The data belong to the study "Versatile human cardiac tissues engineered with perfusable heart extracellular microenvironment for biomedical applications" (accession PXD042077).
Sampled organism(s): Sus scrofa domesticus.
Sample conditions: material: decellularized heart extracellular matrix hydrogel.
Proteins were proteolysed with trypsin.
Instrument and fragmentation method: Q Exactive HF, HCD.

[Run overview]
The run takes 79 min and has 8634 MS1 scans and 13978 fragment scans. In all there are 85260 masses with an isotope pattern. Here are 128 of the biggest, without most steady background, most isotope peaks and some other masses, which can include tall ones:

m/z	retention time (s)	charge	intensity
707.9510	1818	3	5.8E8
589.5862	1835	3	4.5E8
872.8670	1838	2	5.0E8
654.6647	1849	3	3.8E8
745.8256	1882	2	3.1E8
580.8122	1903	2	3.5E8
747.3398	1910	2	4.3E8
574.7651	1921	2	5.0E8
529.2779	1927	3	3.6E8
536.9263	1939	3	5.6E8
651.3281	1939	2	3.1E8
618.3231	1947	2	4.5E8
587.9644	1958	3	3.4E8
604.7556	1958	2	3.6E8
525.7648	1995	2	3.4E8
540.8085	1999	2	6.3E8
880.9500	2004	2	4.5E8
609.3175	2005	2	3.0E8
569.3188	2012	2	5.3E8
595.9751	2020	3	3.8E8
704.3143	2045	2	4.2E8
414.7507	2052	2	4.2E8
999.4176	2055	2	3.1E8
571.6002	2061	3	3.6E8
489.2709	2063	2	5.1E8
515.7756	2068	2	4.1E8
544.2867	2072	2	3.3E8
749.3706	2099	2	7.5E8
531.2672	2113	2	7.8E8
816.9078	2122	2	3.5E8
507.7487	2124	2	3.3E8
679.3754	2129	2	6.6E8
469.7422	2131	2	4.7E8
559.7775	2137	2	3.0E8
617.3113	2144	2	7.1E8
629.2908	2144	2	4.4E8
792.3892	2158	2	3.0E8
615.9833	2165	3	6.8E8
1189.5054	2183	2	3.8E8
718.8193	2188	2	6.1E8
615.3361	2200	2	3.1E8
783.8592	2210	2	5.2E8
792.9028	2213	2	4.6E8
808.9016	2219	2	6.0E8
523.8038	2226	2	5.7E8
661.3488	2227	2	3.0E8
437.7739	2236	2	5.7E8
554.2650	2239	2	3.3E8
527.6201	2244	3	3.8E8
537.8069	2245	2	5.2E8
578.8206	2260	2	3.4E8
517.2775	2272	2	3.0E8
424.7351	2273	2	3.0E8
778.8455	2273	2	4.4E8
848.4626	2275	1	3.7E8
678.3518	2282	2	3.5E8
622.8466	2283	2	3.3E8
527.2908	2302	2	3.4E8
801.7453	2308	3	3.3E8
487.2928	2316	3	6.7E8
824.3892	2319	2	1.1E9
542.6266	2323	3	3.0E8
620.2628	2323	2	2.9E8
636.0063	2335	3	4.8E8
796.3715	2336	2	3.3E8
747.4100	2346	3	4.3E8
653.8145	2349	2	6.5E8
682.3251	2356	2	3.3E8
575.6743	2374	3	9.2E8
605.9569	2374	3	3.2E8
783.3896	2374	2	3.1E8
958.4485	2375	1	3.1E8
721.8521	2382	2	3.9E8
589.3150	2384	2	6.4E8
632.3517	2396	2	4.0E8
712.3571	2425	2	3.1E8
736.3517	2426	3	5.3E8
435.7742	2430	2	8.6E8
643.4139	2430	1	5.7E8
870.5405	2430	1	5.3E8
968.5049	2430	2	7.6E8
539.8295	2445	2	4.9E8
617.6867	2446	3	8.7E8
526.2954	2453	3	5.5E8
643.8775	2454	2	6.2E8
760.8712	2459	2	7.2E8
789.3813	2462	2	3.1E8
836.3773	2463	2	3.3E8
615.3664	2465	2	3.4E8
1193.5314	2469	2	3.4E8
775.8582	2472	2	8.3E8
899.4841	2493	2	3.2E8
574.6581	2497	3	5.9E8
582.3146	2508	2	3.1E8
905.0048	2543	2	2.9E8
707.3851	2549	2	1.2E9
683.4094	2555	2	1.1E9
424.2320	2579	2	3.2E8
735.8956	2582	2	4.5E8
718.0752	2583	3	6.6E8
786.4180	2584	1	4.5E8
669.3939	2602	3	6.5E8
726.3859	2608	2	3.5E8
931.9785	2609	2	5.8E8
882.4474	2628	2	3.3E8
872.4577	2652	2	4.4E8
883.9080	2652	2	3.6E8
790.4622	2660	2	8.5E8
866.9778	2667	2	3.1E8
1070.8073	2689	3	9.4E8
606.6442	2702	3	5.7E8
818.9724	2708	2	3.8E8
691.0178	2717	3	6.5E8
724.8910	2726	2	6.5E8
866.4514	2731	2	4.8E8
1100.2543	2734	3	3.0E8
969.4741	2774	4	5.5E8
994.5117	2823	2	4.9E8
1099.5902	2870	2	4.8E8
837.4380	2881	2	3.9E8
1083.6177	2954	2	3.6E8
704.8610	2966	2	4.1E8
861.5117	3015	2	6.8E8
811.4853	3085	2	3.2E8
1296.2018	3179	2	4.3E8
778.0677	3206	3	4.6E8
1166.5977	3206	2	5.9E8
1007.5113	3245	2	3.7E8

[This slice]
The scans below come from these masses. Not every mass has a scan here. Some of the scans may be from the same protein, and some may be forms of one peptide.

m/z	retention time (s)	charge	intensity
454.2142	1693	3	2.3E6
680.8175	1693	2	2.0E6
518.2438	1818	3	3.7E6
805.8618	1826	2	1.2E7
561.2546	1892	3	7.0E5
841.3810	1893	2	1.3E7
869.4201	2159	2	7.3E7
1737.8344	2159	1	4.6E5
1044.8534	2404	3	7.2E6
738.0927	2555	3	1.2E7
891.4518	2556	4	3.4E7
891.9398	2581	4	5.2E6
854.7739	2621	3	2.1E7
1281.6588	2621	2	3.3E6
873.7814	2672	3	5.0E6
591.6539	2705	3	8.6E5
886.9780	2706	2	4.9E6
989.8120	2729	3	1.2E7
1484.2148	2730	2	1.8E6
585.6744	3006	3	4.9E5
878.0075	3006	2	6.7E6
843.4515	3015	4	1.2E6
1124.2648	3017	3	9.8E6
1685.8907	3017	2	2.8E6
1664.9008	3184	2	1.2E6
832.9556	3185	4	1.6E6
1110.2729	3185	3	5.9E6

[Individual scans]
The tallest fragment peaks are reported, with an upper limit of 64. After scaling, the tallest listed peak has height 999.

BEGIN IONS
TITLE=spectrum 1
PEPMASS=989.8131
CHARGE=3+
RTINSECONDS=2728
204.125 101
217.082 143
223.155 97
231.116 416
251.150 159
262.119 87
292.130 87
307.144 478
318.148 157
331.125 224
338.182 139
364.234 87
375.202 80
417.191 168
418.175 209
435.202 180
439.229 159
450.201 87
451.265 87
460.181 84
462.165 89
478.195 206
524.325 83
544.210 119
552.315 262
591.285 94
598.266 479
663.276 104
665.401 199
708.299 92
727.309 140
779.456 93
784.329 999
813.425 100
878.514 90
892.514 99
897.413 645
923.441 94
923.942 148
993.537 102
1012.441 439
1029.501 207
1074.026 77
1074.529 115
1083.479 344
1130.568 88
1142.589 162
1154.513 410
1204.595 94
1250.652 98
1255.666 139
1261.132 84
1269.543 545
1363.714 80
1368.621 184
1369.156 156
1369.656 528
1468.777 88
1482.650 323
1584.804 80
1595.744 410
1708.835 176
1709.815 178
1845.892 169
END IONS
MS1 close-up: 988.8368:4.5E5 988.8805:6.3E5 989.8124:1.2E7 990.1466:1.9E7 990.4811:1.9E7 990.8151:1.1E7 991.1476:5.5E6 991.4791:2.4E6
Possible identities: {"VMSENFLTSIHILNVDAADIGEYQC[Carbamidomethyl]K": "near certain, 99%"}
From: Titin (A0A480SN35)
Peak annotations: 307.144 [y2], 435.202 [y3], 598.266 [y4], 727.309 [y5], 784.329 [y6], 897.413 [y7], 1012.441 [y8], 1083.479 [y9], 1154.513 [y10], 1269.543 [y11], 1368.621 [y12], 1482.650 [y13], 1595.744 [y14], 1708.835 [y15], 1845.892 [y16], 923.441 [y16^2], 1074.026 [y19^2], 1130.568 [y20^2], 1261.132 [y22^2], 1369.156 [y24^2], 231.116 [b2], 318.148 [b3], 708.299 [b6], 417.191 [y3-H2O], 418.175 [y3-NH3], 544.210 [b5-NH3], 217.082 [internal SE], 223.155 [internal IH-CO], 251.150 [internal IH], 262.119 [internal NF], 292.130 [internal YQ], 331.125 [internal SEN], 338.182 [internal SIH], 364.234 [internal IHI], 375.202 [internal NFL], 439.229 [internal TSIH], 451.265 [internal SIHI], 462.165 [internal MSEN], 478.195 [internal SENF], 923.942 [y16^2 isotope], 1074.529 [y19^2 isotope]

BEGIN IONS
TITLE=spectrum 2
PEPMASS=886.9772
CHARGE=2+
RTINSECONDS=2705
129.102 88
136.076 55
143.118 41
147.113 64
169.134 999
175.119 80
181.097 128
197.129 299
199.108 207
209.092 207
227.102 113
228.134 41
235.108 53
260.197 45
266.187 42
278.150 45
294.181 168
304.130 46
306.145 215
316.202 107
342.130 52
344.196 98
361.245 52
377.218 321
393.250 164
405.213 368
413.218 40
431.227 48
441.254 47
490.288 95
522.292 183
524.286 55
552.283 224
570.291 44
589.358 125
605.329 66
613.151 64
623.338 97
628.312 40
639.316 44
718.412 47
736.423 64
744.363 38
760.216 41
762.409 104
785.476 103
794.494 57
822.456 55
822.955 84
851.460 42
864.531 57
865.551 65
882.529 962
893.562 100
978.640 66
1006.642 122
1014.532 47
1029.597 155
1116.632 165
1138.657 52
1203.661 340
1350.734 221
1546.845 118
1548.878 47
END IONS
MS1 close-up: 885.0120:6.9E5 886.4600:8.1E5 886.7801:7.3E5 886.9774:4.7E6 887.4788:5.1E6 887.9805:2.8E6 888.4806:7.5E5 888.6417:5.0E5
Possible identities: {"EPPVFSSFPPVVETLK": "near certain, 99%"}
From: Titin (A0A480SN35)
Peak annotations: 147.113 [y1], 260.197 [y2], 361.245 [y3], 490.288 [y4], 589.358 [y5], 785.476 [y7], 882.529 [y8], 1029.597 [y9], 1116.632 [y10], 1203.661 [y11], 1350.734 [y12], 1546.845 [y14], 822.456 [y15^2], 227.102 [b2], 570.291 [b5], 744.363 [b7], 129.102 [y1-H2O], 209.092 [b2-H2O], 306.145 [b3-H2O], 405.213 [b4-H2O], 552.283 [b5-H2O], 639.316 [b6-H2O], 199.108 [a2], 169.134 [internal PV-CO], 197.129 [internal PV], 235.108 [internal FS], 294.181 [internal PPV], 344.196 [internal PVF], 393.250 [internal PPVV], 431.227 [internal PVFS], 522.292 [internal PPVVE], 623.338 [internal PPVVET], 822.955 [y15^2 isotope]

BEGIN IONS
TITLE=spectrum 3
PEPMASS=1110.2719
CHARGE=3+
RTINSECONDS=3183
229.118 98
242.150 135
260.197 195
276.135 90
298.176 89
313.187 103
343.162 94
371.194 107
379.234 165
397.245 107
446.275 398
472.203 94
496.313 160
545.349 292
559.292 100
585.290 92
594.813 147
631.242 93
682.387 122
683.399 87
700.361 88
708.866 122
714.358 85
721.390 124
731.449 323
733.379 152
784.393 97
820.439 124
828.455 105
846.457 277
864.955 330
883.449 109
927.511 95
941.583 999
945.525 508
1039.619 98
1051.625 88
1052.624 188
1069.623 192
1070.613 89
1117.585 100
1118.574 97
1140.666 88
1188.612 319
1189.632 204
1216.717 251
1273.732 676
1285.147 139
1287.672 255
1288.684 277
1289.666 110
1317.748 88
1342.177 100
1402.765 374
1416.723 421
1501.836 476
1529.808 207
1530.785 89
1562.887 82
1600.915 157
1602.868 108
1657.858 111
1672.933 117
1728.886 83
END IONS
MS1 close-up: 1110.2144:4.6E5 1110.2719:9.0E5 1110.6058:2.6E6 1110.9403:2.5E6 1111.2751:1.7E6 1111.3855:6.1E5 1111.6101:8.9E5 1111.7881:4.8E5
Possible identities: {"KLSDTSTLVGDAVELQAVVEGFQPISVVWLK": "near certain, 99%"}
From: a variant or close relative of Titin (A0A480SN35)
Peak annotations: 260.197 [y2], 446.275 [y3], 545.349 [y4], 731.449 [y6], 941.583 [y8], 1069.623 [y9], 1216.717 [y10], 1273.732 [y11], 1402.765 [y12], 1501.836 [y13], 1600.915 [y14], 733.379 [b7], 846.457 [b8], 945.525 [b9], 1117.585 [b11], 559.292 [b11^2], 1188.612 [b12], 594.813 [b12^2], 1287.672 [b13], 1416.723 [b14], 708.866 [b14^2], 1529.808 [b15], 1657.858 [b16], 1728.886 [b17], 864.955 [b17^2], 1051.625 [y9-H2O], 1052.624 [y9-NH3], 828.455 [b8-H2O], 927.511 [b9-H2O], 700.361 [b14-NH3^2], 820.439 [b16-H2O^2], 229.118 [internal VE], 242.150 [internal LQ], 276.135 [internal FQ], 298.176 [internal PIS], 313.187 [internal LQA], 343.162 [internal VGDA], 371.194 [internal ELQ], 397.245 [internal PISV], 496.313 [internal PISVV], 1288.684 [b13 isotope]

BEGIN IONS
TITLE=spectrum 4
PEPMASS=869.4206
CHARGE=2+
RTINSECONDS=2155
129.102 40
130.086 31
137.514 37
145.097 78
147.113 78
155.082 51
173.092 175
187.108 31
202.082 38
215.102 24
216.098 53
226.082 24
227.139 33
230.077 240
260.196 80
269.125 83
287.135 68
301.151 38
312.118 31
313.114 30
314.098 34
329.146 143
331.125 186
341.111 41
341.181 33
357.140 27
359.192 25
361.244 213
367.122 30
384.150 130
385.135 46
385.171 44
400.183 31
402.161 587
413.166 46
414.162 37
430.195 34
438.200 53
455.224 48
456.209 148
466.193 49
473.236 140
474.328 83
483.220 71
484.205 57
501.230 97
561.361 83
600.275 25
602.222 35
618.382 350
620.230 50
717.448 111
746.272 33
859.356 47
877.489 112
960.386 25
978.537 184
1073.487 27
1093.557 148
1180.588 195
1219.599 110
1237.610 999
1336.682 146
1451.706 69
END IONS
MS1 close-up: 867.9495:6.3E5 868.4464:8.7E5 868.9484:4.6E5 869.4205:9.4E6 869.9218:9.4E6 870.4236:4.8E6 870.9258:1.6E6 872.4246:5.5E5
Possible identities: {"ATNDVGSDTC[Carbamidomethyl]VGSITLK": "near certain, 99%"}
From: Titin (A0A480SN35)
Peak annotations: 147.113 [y1], 260.196 [y2], 361.244 [y3], 474.328 [y4], 561.361 [y5], 618.382 [y6], 717.448 [y7], 877.489 [y8], 978.537 [y9], 1093.557 [y10], 1180.588 [y11], 1237.610 [y12], 1336.682 [y13], 1451.706 [y14], 173.092 [b2], 287.135 [b3], 402.161 [b4], 501.230 [b5], 129.102 [y1-H2O], 130.086 [y1-NH3], 1219.599 [y12-H2O], 155.082 [b2-H2O], 269.125 [b3-H2O], 384.150 [b4-H2O], 385.135 [b4-NH3], 483.220 [b5-H2O], 484.205 [b5-NH3], 145.097 [a2], 473.236 [a5], 187.108 [internal DV-CO], 202.082 [internal ND-CO], 215.102 [internal DV], 216.098 [internal TN], 230.077 [internal ND], 313.114 [internal TND-H2O], 329.146 [internal NDV], 331.125 [internal TND], 359.192 [internal GSIT], 430.195 [internal TNDV]

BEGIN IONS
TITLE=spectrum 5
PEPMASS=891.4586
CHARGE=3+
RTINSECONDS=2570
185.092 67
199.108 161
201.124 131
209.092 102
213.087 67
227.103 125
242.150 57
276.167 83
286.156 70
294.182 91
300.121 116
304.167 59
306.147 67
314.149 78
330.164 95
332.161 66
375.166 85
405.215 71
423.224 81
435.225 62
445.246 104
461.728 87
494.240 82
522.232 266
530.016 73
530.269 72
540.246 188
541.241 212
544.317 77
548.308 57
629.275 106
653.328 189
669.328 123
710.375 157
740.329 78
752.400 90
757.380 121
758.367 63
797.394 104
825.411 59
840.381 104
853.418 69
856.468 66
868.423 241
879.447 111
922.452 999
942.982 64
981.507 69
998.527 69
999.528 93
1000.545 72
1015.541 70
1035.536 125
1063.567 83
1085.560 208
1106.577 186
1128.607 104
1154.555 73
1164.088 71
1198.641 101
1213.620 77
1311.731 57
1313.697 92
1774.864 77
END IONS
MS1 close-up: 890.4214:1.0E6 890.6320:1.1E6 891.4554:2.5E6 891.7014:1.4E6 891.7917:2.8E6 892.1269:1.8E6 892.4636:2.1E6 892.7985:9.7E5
Possible identities: {"EPPSFLVKPEWQQAIPDSTVEFK": "very likely, 90%"}
From: Titin (A0A480SN35)
Peak annotations: 294.182 [y2], 423.224 [y3], 710.375 [y6], 922.452 [y8], 461.728 [y8^2], 1035.536 [y9], 1106.577 [y10], 1774.864 [y15], 227.103 [b2], 405.215 [y3-H2O], 942.982 [y16-H2O^2], 209.092 [b2-H2O], 306.147 [b3-H2O], 540.246 [b5-H2O], 653.328 [b6-H2O], 752.400 [b7-H2O], 199.108 [a2], 300.121 [internal PDS], 314.149 [internal PSF-H2O], 330.164 [internal TVE], 332.161 [internal PSF], 445.246 [internal PSFL], 541.241 [internal PEWQ], 544.317 [internal PSFLV], 629.275 [internal PDSTVE]

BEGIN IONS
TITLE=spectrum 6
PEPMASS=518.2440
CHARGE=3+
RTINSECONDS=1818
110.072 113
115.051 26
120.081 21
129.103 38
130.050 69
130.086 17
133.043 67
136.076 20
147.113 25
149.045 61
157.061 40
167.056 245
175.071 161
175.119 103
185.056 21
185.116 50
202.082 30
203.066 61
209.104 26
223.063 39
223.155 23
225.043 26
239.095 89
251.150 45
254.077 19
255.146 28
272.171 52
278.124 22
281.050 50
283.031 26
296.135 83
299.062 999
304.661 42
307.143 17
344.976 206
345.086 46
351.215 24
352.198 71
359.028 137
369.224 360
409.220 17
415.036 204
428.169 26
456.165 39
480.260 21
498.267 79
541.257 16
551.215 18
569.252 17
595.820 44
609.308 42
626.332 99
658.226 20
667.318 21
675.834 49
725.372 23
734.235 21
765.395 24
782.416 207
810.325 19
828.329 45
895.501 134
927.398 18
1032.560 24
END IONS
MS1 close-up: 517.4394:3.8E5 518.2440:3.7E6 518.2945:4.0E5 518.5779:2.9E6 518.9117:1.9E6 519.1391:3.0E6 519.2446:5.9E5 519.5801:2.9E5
Possible identities: {"DSC[Carbamidomethyl]SAHLGVQEPPR": "near certain, 99%"}
From: Titin (A0A480SN35)
Peak annotations: 175.119 [y1], 272.171 [y2], 369.224 [y3], 185.116 [y3^2], 498.267 [y4], 626.332 [y5], 782.416 [y7], 895.501 [y8], 1032.560 [y9], 595.820 [y11^2], 675.834 [y12^2], 203.066 [b2], 658.226 [b6], 828.329 [b8], 927.398 [b9], 255.146 [y2-NH3], 351.215 [y3-H2O], 352.198 [y3-NH3], 480.260 [y4-H2O], 304.661 [y5-H2O^2], 765.395 [y7-NH3], 667.318 [y12-NH3^2], 185.056 [b2-H2O], 345.086 [b3-H2O], 810.325 [b8-H2O], 175.071 [a2], 209.104 [internal AH], 223.155 [internal HL-CO], 251.150 [internal HL], 278.124 [internal SAH-H2O], 296.135 [internal SAH], 409.220 [internal SAHL], 456.165 [internal C[Carbamidomethyl]SAH], 110.072 [imm. H], 133.043 [imm. C(cam)]

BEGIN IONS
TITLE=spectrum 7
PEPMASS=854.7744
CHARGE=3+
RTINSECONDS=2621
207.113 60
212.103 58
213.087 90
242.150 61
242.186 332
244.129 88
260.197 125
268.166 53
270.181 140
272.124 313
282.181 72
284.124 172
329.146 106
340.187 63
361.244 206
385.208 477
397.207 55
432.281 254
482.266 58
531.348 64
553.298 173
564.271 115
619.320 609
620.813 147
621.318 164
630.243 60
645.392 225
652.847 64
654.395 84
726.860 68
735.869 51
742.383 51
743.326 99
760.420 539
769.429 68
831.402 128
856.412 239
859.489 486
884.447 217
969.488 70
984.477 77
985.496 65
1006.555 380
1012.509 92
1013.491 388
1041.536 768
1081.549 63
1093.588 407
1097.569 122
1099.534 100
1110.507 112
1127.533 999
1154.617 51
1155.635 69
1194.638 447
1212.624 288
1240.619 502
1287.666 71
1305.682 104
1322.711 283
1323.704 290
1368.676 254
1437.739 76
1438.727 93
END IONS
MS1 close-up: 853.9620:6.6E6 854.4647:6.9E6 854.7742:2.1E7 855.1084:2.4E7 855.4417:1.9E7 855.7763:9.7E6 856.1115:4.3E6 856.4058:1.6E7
Possible identities: {"DGVLLRDDENLQTSFVDNVATLK": "near certain, 99%"}
From: Titin (A0A480SN35)
Peak annotations: 260.197 [y2], 361.244 [y3], 432.281 [y4], 531.348 [y5], 645.392 [y6], 760.420 [y7], 859.489 [y8], 1006.555 [y9], 1093.588 [y10], 1194.638 [y11], 272.124 [b3], 385.208 [b4], 654.395 [b6], 884.447 [b8], 1013.491 [b9], 1127.533 [b10], 564.271 [b10^2], 1240.619 [b11], 620.813 [b11^2], 1368.676 [b12], 242.186 [y2-H2O], 652.847 [y12-H2O^2], 1110.507 [b10-NH3], 244.129 [a3], 985.496 [a9], 1099.534 [a10], 1212.624 [a11], 242.150 [internal LQ], 270.181 [internal GVL], 329.146 [internal VDN], 621.318 [b11^2 isotope]

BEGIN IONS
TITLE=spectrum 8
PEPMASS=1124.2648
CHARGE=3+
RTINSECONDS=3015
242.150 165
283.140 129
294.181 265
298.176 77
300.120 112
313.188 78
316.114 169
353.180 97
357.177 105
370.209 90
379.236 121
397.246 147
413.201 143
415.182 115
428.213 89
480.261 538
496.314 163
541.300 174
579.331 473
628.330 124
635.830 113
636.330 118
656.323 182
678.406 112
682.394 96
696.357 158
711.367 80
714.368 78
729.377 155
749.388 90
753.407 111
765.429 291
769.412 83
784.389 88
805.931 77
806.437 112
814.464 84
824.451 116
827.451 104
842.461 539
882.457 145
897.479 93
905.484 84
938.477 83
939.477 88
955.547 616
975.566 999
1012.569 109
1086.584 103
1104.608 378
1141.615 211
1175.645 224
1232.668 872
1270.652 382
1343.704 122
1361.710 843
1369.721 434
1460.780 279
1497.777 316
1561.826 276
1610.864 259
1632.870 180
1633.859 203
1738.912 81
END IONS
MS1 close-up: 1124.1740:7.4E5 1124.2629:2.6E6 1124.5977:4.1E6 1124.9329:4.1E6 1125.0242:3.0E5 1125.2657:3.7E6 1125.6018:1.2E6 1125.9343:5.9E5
Possible identities: {"KPSDISTIIGEEVQLQATVEGAEPISVVWFK": "near certain, 99%"}
From: Titin (A0A480SN35)
Peak annotations: 294.181 [y2], 480.261 [y3], 579.331 [y4], 765.429 [y6], 975.566 [y8], 1104.608 [y9], 1175.645 [y10], 1232.668 [y11], 1361.710 [y12], 1460.780 [y13], 1561.826 [y14], 1632.870 [y15], 313.188 [b3], 428.213 [b4], 541.300 [b5], 628.330 [b6], 729.377 [b7], 842.461 [b8], 955.547 [b9], 1012.569 [b10], 1141.615 [b11], 1270.652 [b12], 635.830 [b12^2], 1369.721 [b13], 1497.777 [b14], 749.388 [b14^2], 1610.864 [b15], 805.931 [b15^2], 1738.912 [b16], 905.484 [b17^2], 1343.704 [y12-H2O], 711.367 [b7-H2O], 824.451 [b8-H2O], 814.464 [a8], 242.150 [internal QL], 298.176 [internal PIS], 300.120 [internal PSD], 316.114 [internal GEE], 357.177 [internal EVQ], 370.209 [internal QLQ], 397.246 [internal PISV], 413.201 [internal PSDI], 415.182 [internal GEEV], 496.314 [internal PISVV], 682.394 [internal PISVVW], 636.330 [b12^2 isotope], 806.437 [b15^2 isotope]

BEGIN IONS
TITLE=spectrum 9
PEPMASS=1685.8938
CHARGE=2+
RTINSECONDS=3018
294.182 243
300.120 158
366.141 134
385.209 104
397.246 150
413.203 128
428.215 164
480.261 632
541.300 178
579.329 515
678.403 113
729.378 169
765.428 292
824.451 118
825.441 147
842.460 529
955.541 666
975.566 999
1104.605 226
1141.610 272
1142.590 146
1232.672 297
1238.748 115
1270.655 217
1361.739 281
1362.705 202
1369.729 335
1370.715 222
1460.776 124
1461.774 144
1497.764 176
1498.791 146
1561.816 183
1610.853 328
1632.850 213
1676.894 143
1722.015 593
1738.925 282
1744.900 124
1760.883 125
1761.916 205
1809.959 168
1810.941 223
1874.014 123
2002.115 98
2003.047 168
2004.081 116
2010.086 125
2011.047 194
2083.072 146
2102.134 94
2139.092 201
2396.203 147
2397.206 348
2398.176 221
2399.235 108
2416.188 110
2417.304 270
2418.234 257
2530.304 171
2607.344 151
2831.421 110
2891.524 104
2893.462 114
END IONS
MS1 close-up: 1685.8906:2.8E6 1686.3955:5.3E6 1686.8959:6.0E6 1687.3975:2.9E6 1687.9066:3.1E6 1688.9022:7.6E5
Same neutral mass as scan 8, in a different charge state and at about the same time. Recurring here: that scan's y4, y6, y8, y9, y11, y13, y14 and y15.
Possible identities: {"KPSDISTIIGEEVQLQATVEGAEPISVVWFK": "near certain, 99%"}
From: Titin (A0A480SN35)
Peak annotations: 294.182 [y2], 480.261 [y3], 579.329 [y4], 678.403 [y5], 765.428 [y6], 975.566 [y8], 1104.605 [y9], 1232.672 [y11], 1460.776 [y13], 1561.816 [y14], 1632.850 [y15], 1874.014 [y17], 428.215 [b4], 541.300 [b5], 729.378 [b7], 842.460 [b8], 955.541 [b9], 1141.610 [b11], 1270.655 [b12], 1369.729 [b13], 1497.764 [b14], 1610.853 [b15], 1738.925 [b16], 1809.959 [b17], 2010.086 [b19], 2139.092 [b20], 2396.203 [b23], 2891.524 [b28], 2399.235 [y22-NH3], 824.451 [b8-H2O], 825.441 [b8-NH3], 1676.894 [prec-H2O^2], 300.120 [internal PSD], 397.246 [internal PISV], 413.203 [internal PSDI], 1461.774 [y13 isotope], 2397.206 [b23 isotope]

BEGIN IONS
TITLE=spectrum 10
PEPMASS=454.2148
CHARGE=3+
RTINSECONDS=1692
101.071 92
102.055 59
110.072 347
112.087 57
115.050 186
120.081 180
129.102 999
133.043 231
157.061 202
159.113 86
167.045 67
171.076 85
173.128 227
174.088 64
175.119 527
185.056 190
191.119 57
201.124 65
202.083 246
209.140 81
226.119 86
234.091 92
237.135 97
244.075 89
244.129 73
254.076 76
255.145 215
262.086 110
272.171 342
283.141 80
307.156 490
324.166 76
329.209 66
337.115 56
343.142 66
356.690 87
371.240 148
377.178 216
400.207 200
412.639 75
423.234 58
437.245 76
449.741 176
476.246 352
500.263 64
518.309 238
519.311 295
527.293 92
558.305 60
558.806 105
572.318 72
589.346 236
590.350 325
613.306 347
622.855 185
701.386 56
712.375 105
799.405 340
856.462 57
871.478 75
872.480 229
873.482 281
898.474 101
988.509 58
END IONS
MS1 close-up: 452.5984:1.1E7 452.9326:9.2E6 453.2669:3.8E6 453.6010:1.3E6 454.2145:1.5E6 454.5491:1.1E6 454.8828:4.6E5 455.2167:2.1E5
Possible identities: {"SNC[Carbamidomethyl]TVSVHVSDR": "near certain, 99%"}
From: Titin (A0A480SN35)
Peak annotations: 175.119 [y1], 377.178 [y3], 476.246 [y4], 613.306 [y5], 307.156 [y5^2], 712.375 [y6], 356.690 [y6^2], 799.405 [y7], 400.207 [y7^2], 898.474 [y8], 449.741 [y8^2], 500.263 [y9^2], 202.083 [b2], 185.056 [b2-NH3], 174.088 [a2], 324.166 [internal SVH], 423.234 [internal VSVH], 110.072 [imm. H], 112.087 [imm. R-NH3], 133.043 [imm. C(cam)]

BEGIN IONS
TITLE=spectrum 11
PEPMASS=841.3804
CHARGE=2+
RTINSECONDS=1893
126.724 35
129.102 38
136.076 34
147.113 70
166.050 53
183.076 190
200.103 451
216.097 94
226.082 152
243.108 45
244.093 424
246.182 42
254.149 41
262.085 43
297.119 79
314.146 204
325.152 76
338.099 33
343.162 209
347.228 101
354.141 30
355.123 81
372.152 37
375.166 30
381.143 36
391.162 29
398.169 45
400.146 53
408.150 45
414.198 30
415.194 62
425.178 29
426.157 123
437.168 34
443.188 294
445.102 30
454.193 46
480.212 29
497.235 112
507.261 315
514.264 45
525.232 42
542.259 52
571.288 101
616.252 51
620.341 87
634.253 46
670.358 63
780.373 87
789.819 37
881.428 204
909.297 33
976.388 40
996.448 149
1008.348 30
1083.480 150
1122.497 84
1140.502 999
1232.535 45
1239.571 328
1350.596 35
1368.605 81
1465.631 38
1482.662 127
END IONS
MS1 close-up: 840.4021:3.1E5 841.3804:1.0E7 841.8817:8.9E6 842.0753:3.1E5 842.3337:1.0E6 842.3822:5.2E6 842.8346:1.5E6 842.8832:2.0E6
Possible identities: {"AQNEVGSDTC[Carbamidomethyl]IC[Carbamidomethyl]TVK": "near certain, 99%"}
From: Titin (A0A480SN35)
Peak annotations: 147.113 [y1], 246.182 [y2], 347.228 [y3], 507.261 [y4], 620.341 [y5], 780.373 [y6], 881.428 [y7], 996.448 [y8], 1083.480 [y9], 1140.502 [y10], 1239.571 [y11], 1368.605 [y12], 1482.662 [y13], 200.103 [b2], 314.146 [b3], 443.188 [b4], 542.259 [b5], 129.102 [y1-H2O], 1122.497 [y10-H2O], 1350.596 [y12-H2O], 1465.631 [y13-NH3], 183.076 [b2-NH3], 297.119 [b3-NH3], 425.178 [b4-H2O], 426.157 [b4-NH3], 525.232 [b5-NH3], 415.194 [a4], 514.264 [a5], 216.097 [internal NE-CO], 226.082 [internal NE-H2O], 243.108 [internal QN], 244.093 [internal NE], 262.085 [internal TC[Carbamidomethyl]], 325.152 [internal NEV-H2O], 343.162 [internal NEV], 354.141 [internal QNE-H2O], 372.152 [internal QNE]

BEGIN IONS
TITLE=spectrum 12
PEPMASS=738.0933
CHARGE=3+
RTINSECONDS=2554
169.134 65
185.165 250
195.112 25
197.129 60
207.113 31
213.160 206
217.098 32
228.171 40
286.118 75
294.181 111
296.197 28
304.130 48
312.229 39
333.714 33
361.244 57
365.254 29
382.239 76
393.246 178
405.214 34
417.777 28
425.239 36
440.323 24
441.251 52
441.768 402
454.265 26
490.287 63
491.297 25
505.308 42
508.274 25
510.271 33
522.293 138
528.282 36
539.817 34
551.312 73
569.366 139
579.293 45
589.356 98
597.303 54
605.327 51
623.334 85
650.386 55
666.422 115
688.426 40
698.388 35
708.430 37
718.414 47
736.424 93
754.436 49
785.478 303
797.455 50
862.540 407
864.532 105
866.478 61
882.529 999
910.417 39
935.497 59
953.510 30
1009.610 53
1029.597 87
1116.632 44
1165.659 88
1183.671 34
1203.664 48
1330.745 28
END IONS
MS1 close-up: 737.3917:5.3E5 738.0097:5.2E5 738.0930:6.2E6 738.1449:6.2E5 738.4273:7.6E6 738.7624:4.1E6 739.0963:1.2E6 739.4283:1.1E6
Compared with scan 2, the neutral mass is about 439.32 Da heavier. Recurring here: scan 2's y3, y4, y5, y7, y8, y9, y10 and y11. Shifted by that mass: that scan's b2 to 666.422 (b6 here), b5 to 1009.610 (b9 here), b7 to 1183.671 (b11 here).
Possible identities: {"VIVKEPPVFSSFPPVVETLK": "near certain, 99%"}
From: Titin (A0A480SN35)
Peak annotations: 361.244 [y3], 490.287 [y4], 589.356 [y5], 688.426 [y6], 785.478 [y7], 393.246 [y7^2], 882.529 [y8], 441.768 [y8^2], 1029.597 [y9], 1116.632 [y10], 1203.664 [y11], 213.160 [b2], 312.229 [b3], 440.323 [b4], 569.366 [b5], 666.422 [b6], 333.714 [b6^2], 382.239 [b7^2], 862.540 [b8], 1009.610 [b9], 505.308 [b9^2], 1183.671 [b11], 1330.745 [b12], 539.817 [b10-H2O^2], 1165.659 [b11-H2O], 185.165 [a2], 169.134 [internal PV-CO], 195.112 [internal PP], 197.129 [internal PV], 228.171 [internal VK], 294.181 [internal PPV], 296.197 [internal PVV], 425.239 [internal PVVE], 441.251 [internal PPVF], 454.265 [internal VKEP], 522.293 [internal PPVVE], 528.282 [internal PPVFS]

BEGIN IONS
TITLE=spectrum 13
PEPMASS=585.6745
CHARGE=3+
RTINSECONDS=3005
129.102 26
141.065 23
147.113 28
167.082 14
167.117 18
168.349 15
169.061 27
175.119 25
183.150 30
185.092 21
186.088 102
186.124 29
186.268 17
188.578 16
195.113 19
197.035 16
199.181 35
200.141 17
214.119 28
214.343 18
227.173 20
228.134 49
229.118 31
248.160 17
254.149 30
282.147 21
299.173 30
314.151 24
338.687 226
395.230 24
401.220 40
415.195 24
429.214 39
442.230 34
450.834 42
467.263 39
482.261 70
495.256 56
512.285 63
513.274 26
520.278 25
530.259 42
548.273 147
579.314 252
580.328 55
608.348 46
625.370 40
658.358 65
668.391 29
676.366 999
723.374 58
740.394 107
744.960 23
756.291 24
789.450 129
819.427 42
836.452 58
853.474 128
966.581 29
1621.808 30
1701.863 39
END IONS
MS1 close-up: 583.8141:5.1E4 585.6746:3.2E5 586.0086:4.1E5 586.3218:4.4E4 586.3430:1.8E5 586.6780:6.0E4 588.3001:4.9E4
Possible identities: {"ANINVLDLIIPPSFTK": "near certain, 99%"}
From: Titin (A0A480SN35)
Peak annotations: 147.113 [y1], 248.160 [y2], 395.230 [y3], 482.261 [y4], 579.314 [y5], 676.366 [y6], 338.687 [y6^2], 789.450 [y7], 186.088 [b2], 299.173 [b3], 512.285 [b5], 625.370 [b6], 740.394 [b7], 853.474 [b8], 129.102 [y1-H2O], 658.358 [y6-H2O], 169.061 [b2-NH3], 282.147 [b3-NH3], 495.256 [b5-NH3], 608.348 [b6-NH3], 723.374 [b7-NH3], 836.452 [b8-NH3], 167.082 [internal PS-H2O], 167.117 [internal PP-CO], 185.092 [internal PS], 186.124 [internal NV-CO], 195.113 [internal PP], 200.141 [internal NI-CO], 214.119 [internal NV], 228.134 [internal NI], 229.118 [internal LD], 429.214 [internal PPSF], 442.230 [internal NVLD], 530.259 [internal PPSFT]

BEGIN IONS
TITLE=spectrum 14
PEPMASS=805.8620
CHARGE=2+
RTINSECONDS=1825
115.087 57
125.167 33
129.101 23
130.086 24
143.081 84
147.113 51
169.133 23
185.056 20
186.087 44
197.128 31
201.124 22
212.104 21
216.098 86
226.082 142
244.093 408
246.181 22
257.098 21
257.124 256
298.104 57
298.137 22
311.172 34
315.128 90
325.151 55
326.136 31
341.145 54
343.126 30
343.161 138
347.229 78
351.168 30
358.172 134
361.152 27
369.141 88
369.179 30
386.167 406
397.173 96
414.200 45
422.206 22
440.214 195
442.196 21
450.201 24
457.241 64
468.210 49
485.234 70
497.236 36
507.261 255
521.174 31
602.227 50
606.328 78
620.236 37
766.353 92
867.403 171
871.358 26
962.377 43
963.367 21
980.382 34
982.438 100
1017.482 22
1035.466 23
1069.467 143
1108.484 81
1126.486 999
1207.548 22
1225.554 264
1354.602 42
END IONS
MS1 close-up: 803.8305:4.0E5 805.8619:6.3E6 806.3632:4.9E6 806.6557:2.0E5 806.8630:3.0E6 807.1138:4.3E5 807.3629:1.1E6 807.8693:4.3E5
Possible identities: {"AANEVGSDTC[Carbamidomethyl]VC[Carbamidomethyl]TVK": "near certain, 99%"}
From: Titin (A0A480SN35)
Peak annotations: 147.113 [y1], 246.181 [y2], 347.229 [y3], 507.261 [y4], 606.328 [y5], 766.353 [y6], 867.403 [y7], 982.438 [y8], 1069.467 [y9], 1126.486 [y10], 1225.554 [y11], 1354.602 [y12], 143.081 [b2], 257.124 [b3], 386.167 [b4], 485.234 [b5], 129.101 [y1-H2O], 130.086 [y1-NH3], 1108.484 [y10-H2O], 1207.548 [y11-H2O], 369.141 [b4-NH3], 468.210 [b5-NH3], 115.087 [a2], 358.172 [a4], 457.241 [a5], 186.087 [internal AN], 201.124 [internal TV], 216.098 [internal NE-CO], 226.082 [internal NE-H2O], 244.093 [internal NE], 315.128 [internal ANE], 325.151 [internal NEV-H2O], 343.161 [internal NEV], 361.152 [internal TC[Carbamidomethyl]V], 414.200 [internal ANEV]

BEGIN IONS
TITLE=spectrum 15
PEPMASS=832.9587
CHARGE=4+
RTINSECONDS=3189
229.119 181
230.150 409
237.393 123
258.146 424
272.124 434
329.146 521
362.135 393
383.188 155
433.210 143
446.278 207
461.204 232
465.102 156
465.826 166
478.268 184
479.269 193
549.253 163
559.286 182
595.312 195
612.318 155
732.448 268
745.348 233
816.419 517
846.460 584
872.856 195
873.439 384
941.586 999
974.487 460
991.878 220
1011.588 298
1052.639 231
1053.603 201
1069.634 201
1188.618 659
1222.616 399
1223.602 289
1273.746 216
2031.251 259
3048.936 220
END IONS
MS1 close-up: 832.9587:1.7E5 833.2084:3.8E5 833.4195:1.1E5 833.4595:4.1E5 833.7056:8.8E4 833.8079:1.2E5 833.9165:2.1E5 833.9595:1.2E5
The same neutral mass as scan 3, in a different charge state and at about the same time. Recurring here: that scan's b8, b11^2, b12, y3, y8, y9 and y11.
Possible identities: {"KLSDTSTLVGDAVELQAVVEGFQPISVVWLK": "toss-up, 60%"}
From: a variant or close relative of Titin (A0A480SN35), if the peptide is right
Peak annotations: 446.278 [y3], 941.586 [y8], 1069.634 [y9], 1273.746 [y11], 846.460 [b8], 559.286 [b11^2], 1188.618 [b12], 272.124 [internal VGD], 433.210 [internal VEGF]

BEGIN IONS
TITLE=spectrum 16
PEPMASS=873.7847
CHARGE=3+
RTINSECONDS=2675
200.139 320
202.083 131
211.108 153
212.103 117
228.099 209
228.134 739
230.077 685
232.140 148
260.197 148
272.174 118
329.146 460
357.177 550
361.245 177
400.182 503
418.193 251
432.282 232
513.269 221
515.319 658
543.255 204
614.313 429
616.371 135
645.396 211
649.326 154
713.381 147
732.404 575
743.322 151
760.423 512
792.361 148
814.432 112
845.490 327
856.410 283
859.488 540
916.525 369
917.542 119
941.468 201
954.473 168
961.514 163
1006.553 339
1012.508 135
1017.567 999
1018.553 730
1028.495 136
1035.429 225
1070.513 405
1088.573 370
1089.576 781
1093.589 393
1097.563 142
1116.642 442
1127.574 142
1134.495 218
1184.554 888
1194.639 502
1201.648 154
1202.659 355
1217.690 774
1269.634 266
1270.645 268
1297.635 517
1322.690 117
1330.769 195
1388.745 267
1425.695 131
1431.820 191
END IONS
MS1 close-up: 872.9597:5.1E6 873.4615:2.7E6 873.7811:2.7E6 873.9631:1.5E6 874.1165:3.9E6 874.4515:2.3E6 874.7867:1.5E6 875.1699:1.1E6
Compared with scan 7, the neutral mass is about 57.03 Da heavier. Recurring here: that scan's y3, y4, y6, y7, y8, y9, y10 and y11. Moved by the same mass: that scan's b3 to 329.146, b8 to 941.468, b9 to 1070.513, b10 to 1184.554, b11 to 1297.635.
Possible identities: {"[Carbamidomethyl]-DGVLLRDDENLQTSFVDNVATLK": "toss-up, 50%", "D[Carbamidomethyl]GVLLRDDENLQTSFVDNVATLK": "long shot, 10%"}
These differ only in where the modification sits.
From: Titin (A0A480SN35), if the peptide is right
Peak annotations, assuming the first: 260.197 [y2], 361.245 [y3], 432.282 [y4], 645.396 [y6], 760.423 [y7], 859.488 [y8], 1006.553 [y9], 1093.589 [y10], 1194.639 [y11], 1322.690 [y12], 230.077 [b2], 329.146 [b3], 941.468 [b8], 1070.513 [b9], 1184.554 [b10], 1297.635 [b11], 649.326 [b11^2], 1425.695 [b12], 202.083 [a2], 357.177 [internal ENL], 400.182 [internal DNVA]

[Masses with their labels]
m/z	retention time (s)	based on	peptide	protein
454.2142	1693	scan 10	SNC[Carbamidomethyl]TVSVHVSDR	Titin (A0A480SN35)
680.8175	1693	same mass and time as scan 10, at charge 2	SNC[Carbamidomethyl]TVSVHVSDR	Titin (A0A480SN35)
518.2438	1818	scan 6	DSC[Carbamidomethyl]SAHLGVQEPPR	Titin (A0A480SN35)
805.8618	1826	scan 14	AANEVGSDTC[Carbamidomethyl]VC[Carbamidomethyl]TVK	Titin (A0A480SN35)
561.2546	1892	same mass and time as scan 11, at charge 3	AQNEVGSDTC[Carbamidomethyl]IC[Carbamidomethyl]TVK	Titin (A0A480SN35)
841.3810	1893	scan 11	AQNEVGSDTC[Carbamidomethyl]IC[Carbamidomethyl]TVK	Titin (A0A480SN35)
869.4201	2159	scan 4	ATNDVGSDTC[Carbamidomethyl]VGSITLK	Titin (A0A480SN35)
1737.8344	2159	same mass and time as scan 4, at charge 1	ATNDVGSDTC[Carbamidomethyl]VGSITLK	Titin (A0A480SN35)
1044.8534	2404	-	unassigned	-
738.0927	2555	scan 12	VIVKEPPVFSSFPPVVETLK	Titin (A0A480SN35)
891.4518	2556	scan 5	EPPSFLVKPEWQQAIPDSTVEFK	Titin (A0A480SN35)
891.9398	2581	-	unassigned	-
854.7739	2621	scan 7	DGVLLRDDENLQTSFVDNVATLK	Titin (A0A480SN35)
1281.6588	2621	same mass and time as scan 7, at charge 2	DGVLLRDDENLQTSFVDNVATLK	Titin (A0A480SN35)
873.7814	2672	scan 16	[Carbamidomethyl]-DGVLLRDDENLQTSFVDNVATLK (uncertain)	Titin (A0A480SN35), if the peptide is right
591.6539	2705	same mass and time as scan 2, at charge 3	EPPVFSSFPPVVETLK	Titin (A0A480SN35)
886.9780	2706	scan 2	EPPVFSSFPPVVETLK	Titin (A0A480SN35)
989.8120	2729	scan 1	VMSENFLTSIHILNVDAADIGEYQC[Carbamidomethyl]K	Titin (A0A480SN35)
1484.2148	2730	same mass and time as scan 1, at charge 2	VMSENFLTSIHILNVDAADIGEYQC[Carbamidomethyl]K	Titin (A0A480SN35)
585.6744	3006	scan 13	ANINVLDLIIPPSFTK	Titin (A0A480SN35)
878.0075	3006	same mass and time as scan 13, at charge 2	ANINVLDLIIPPSFTK	Titin (A0A480SN35)
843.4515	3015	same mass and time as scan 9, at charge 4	KPSDISTIIGEEVQLQATVEGAEPISVVWFK	Titin (A0A480SN35)
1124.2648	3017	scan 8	KPSDISTIIGEEVQLQATVEGAEPISVVWFK	Titin (A0A480SN35)
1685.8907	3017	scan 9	KPSDISTIIGEEVQLQATVEGAEPISVVWFK	Titin (A0A480SN35)
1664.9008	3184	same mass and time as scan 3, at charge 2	KLSDTSTLVGDAVELQAVVEGFQPISVVWLK	a variant or close relative of Titin (A0A480SN35)
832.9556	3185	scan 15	KLSDTSTLVGDAVELQAVVEGFQPISVVWLK (uncertain)	a variant or close relative of Titin (A0A480SN35), if the peptide is right
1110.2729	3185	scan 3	KLSDTSTLVGDAVELQAVVEGFQPISVVWLK	a variant or close relative of Titin (A0A480SN35)

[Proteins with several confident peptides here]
- Scans 1, 2, 3, 4, 5, 6, 7, 8, 9, 10, 11, 12, 13 and 14: 13 peptides of Titin (A0A480SN35) or of its close relatives. Scans 15 and 16 may belong here too.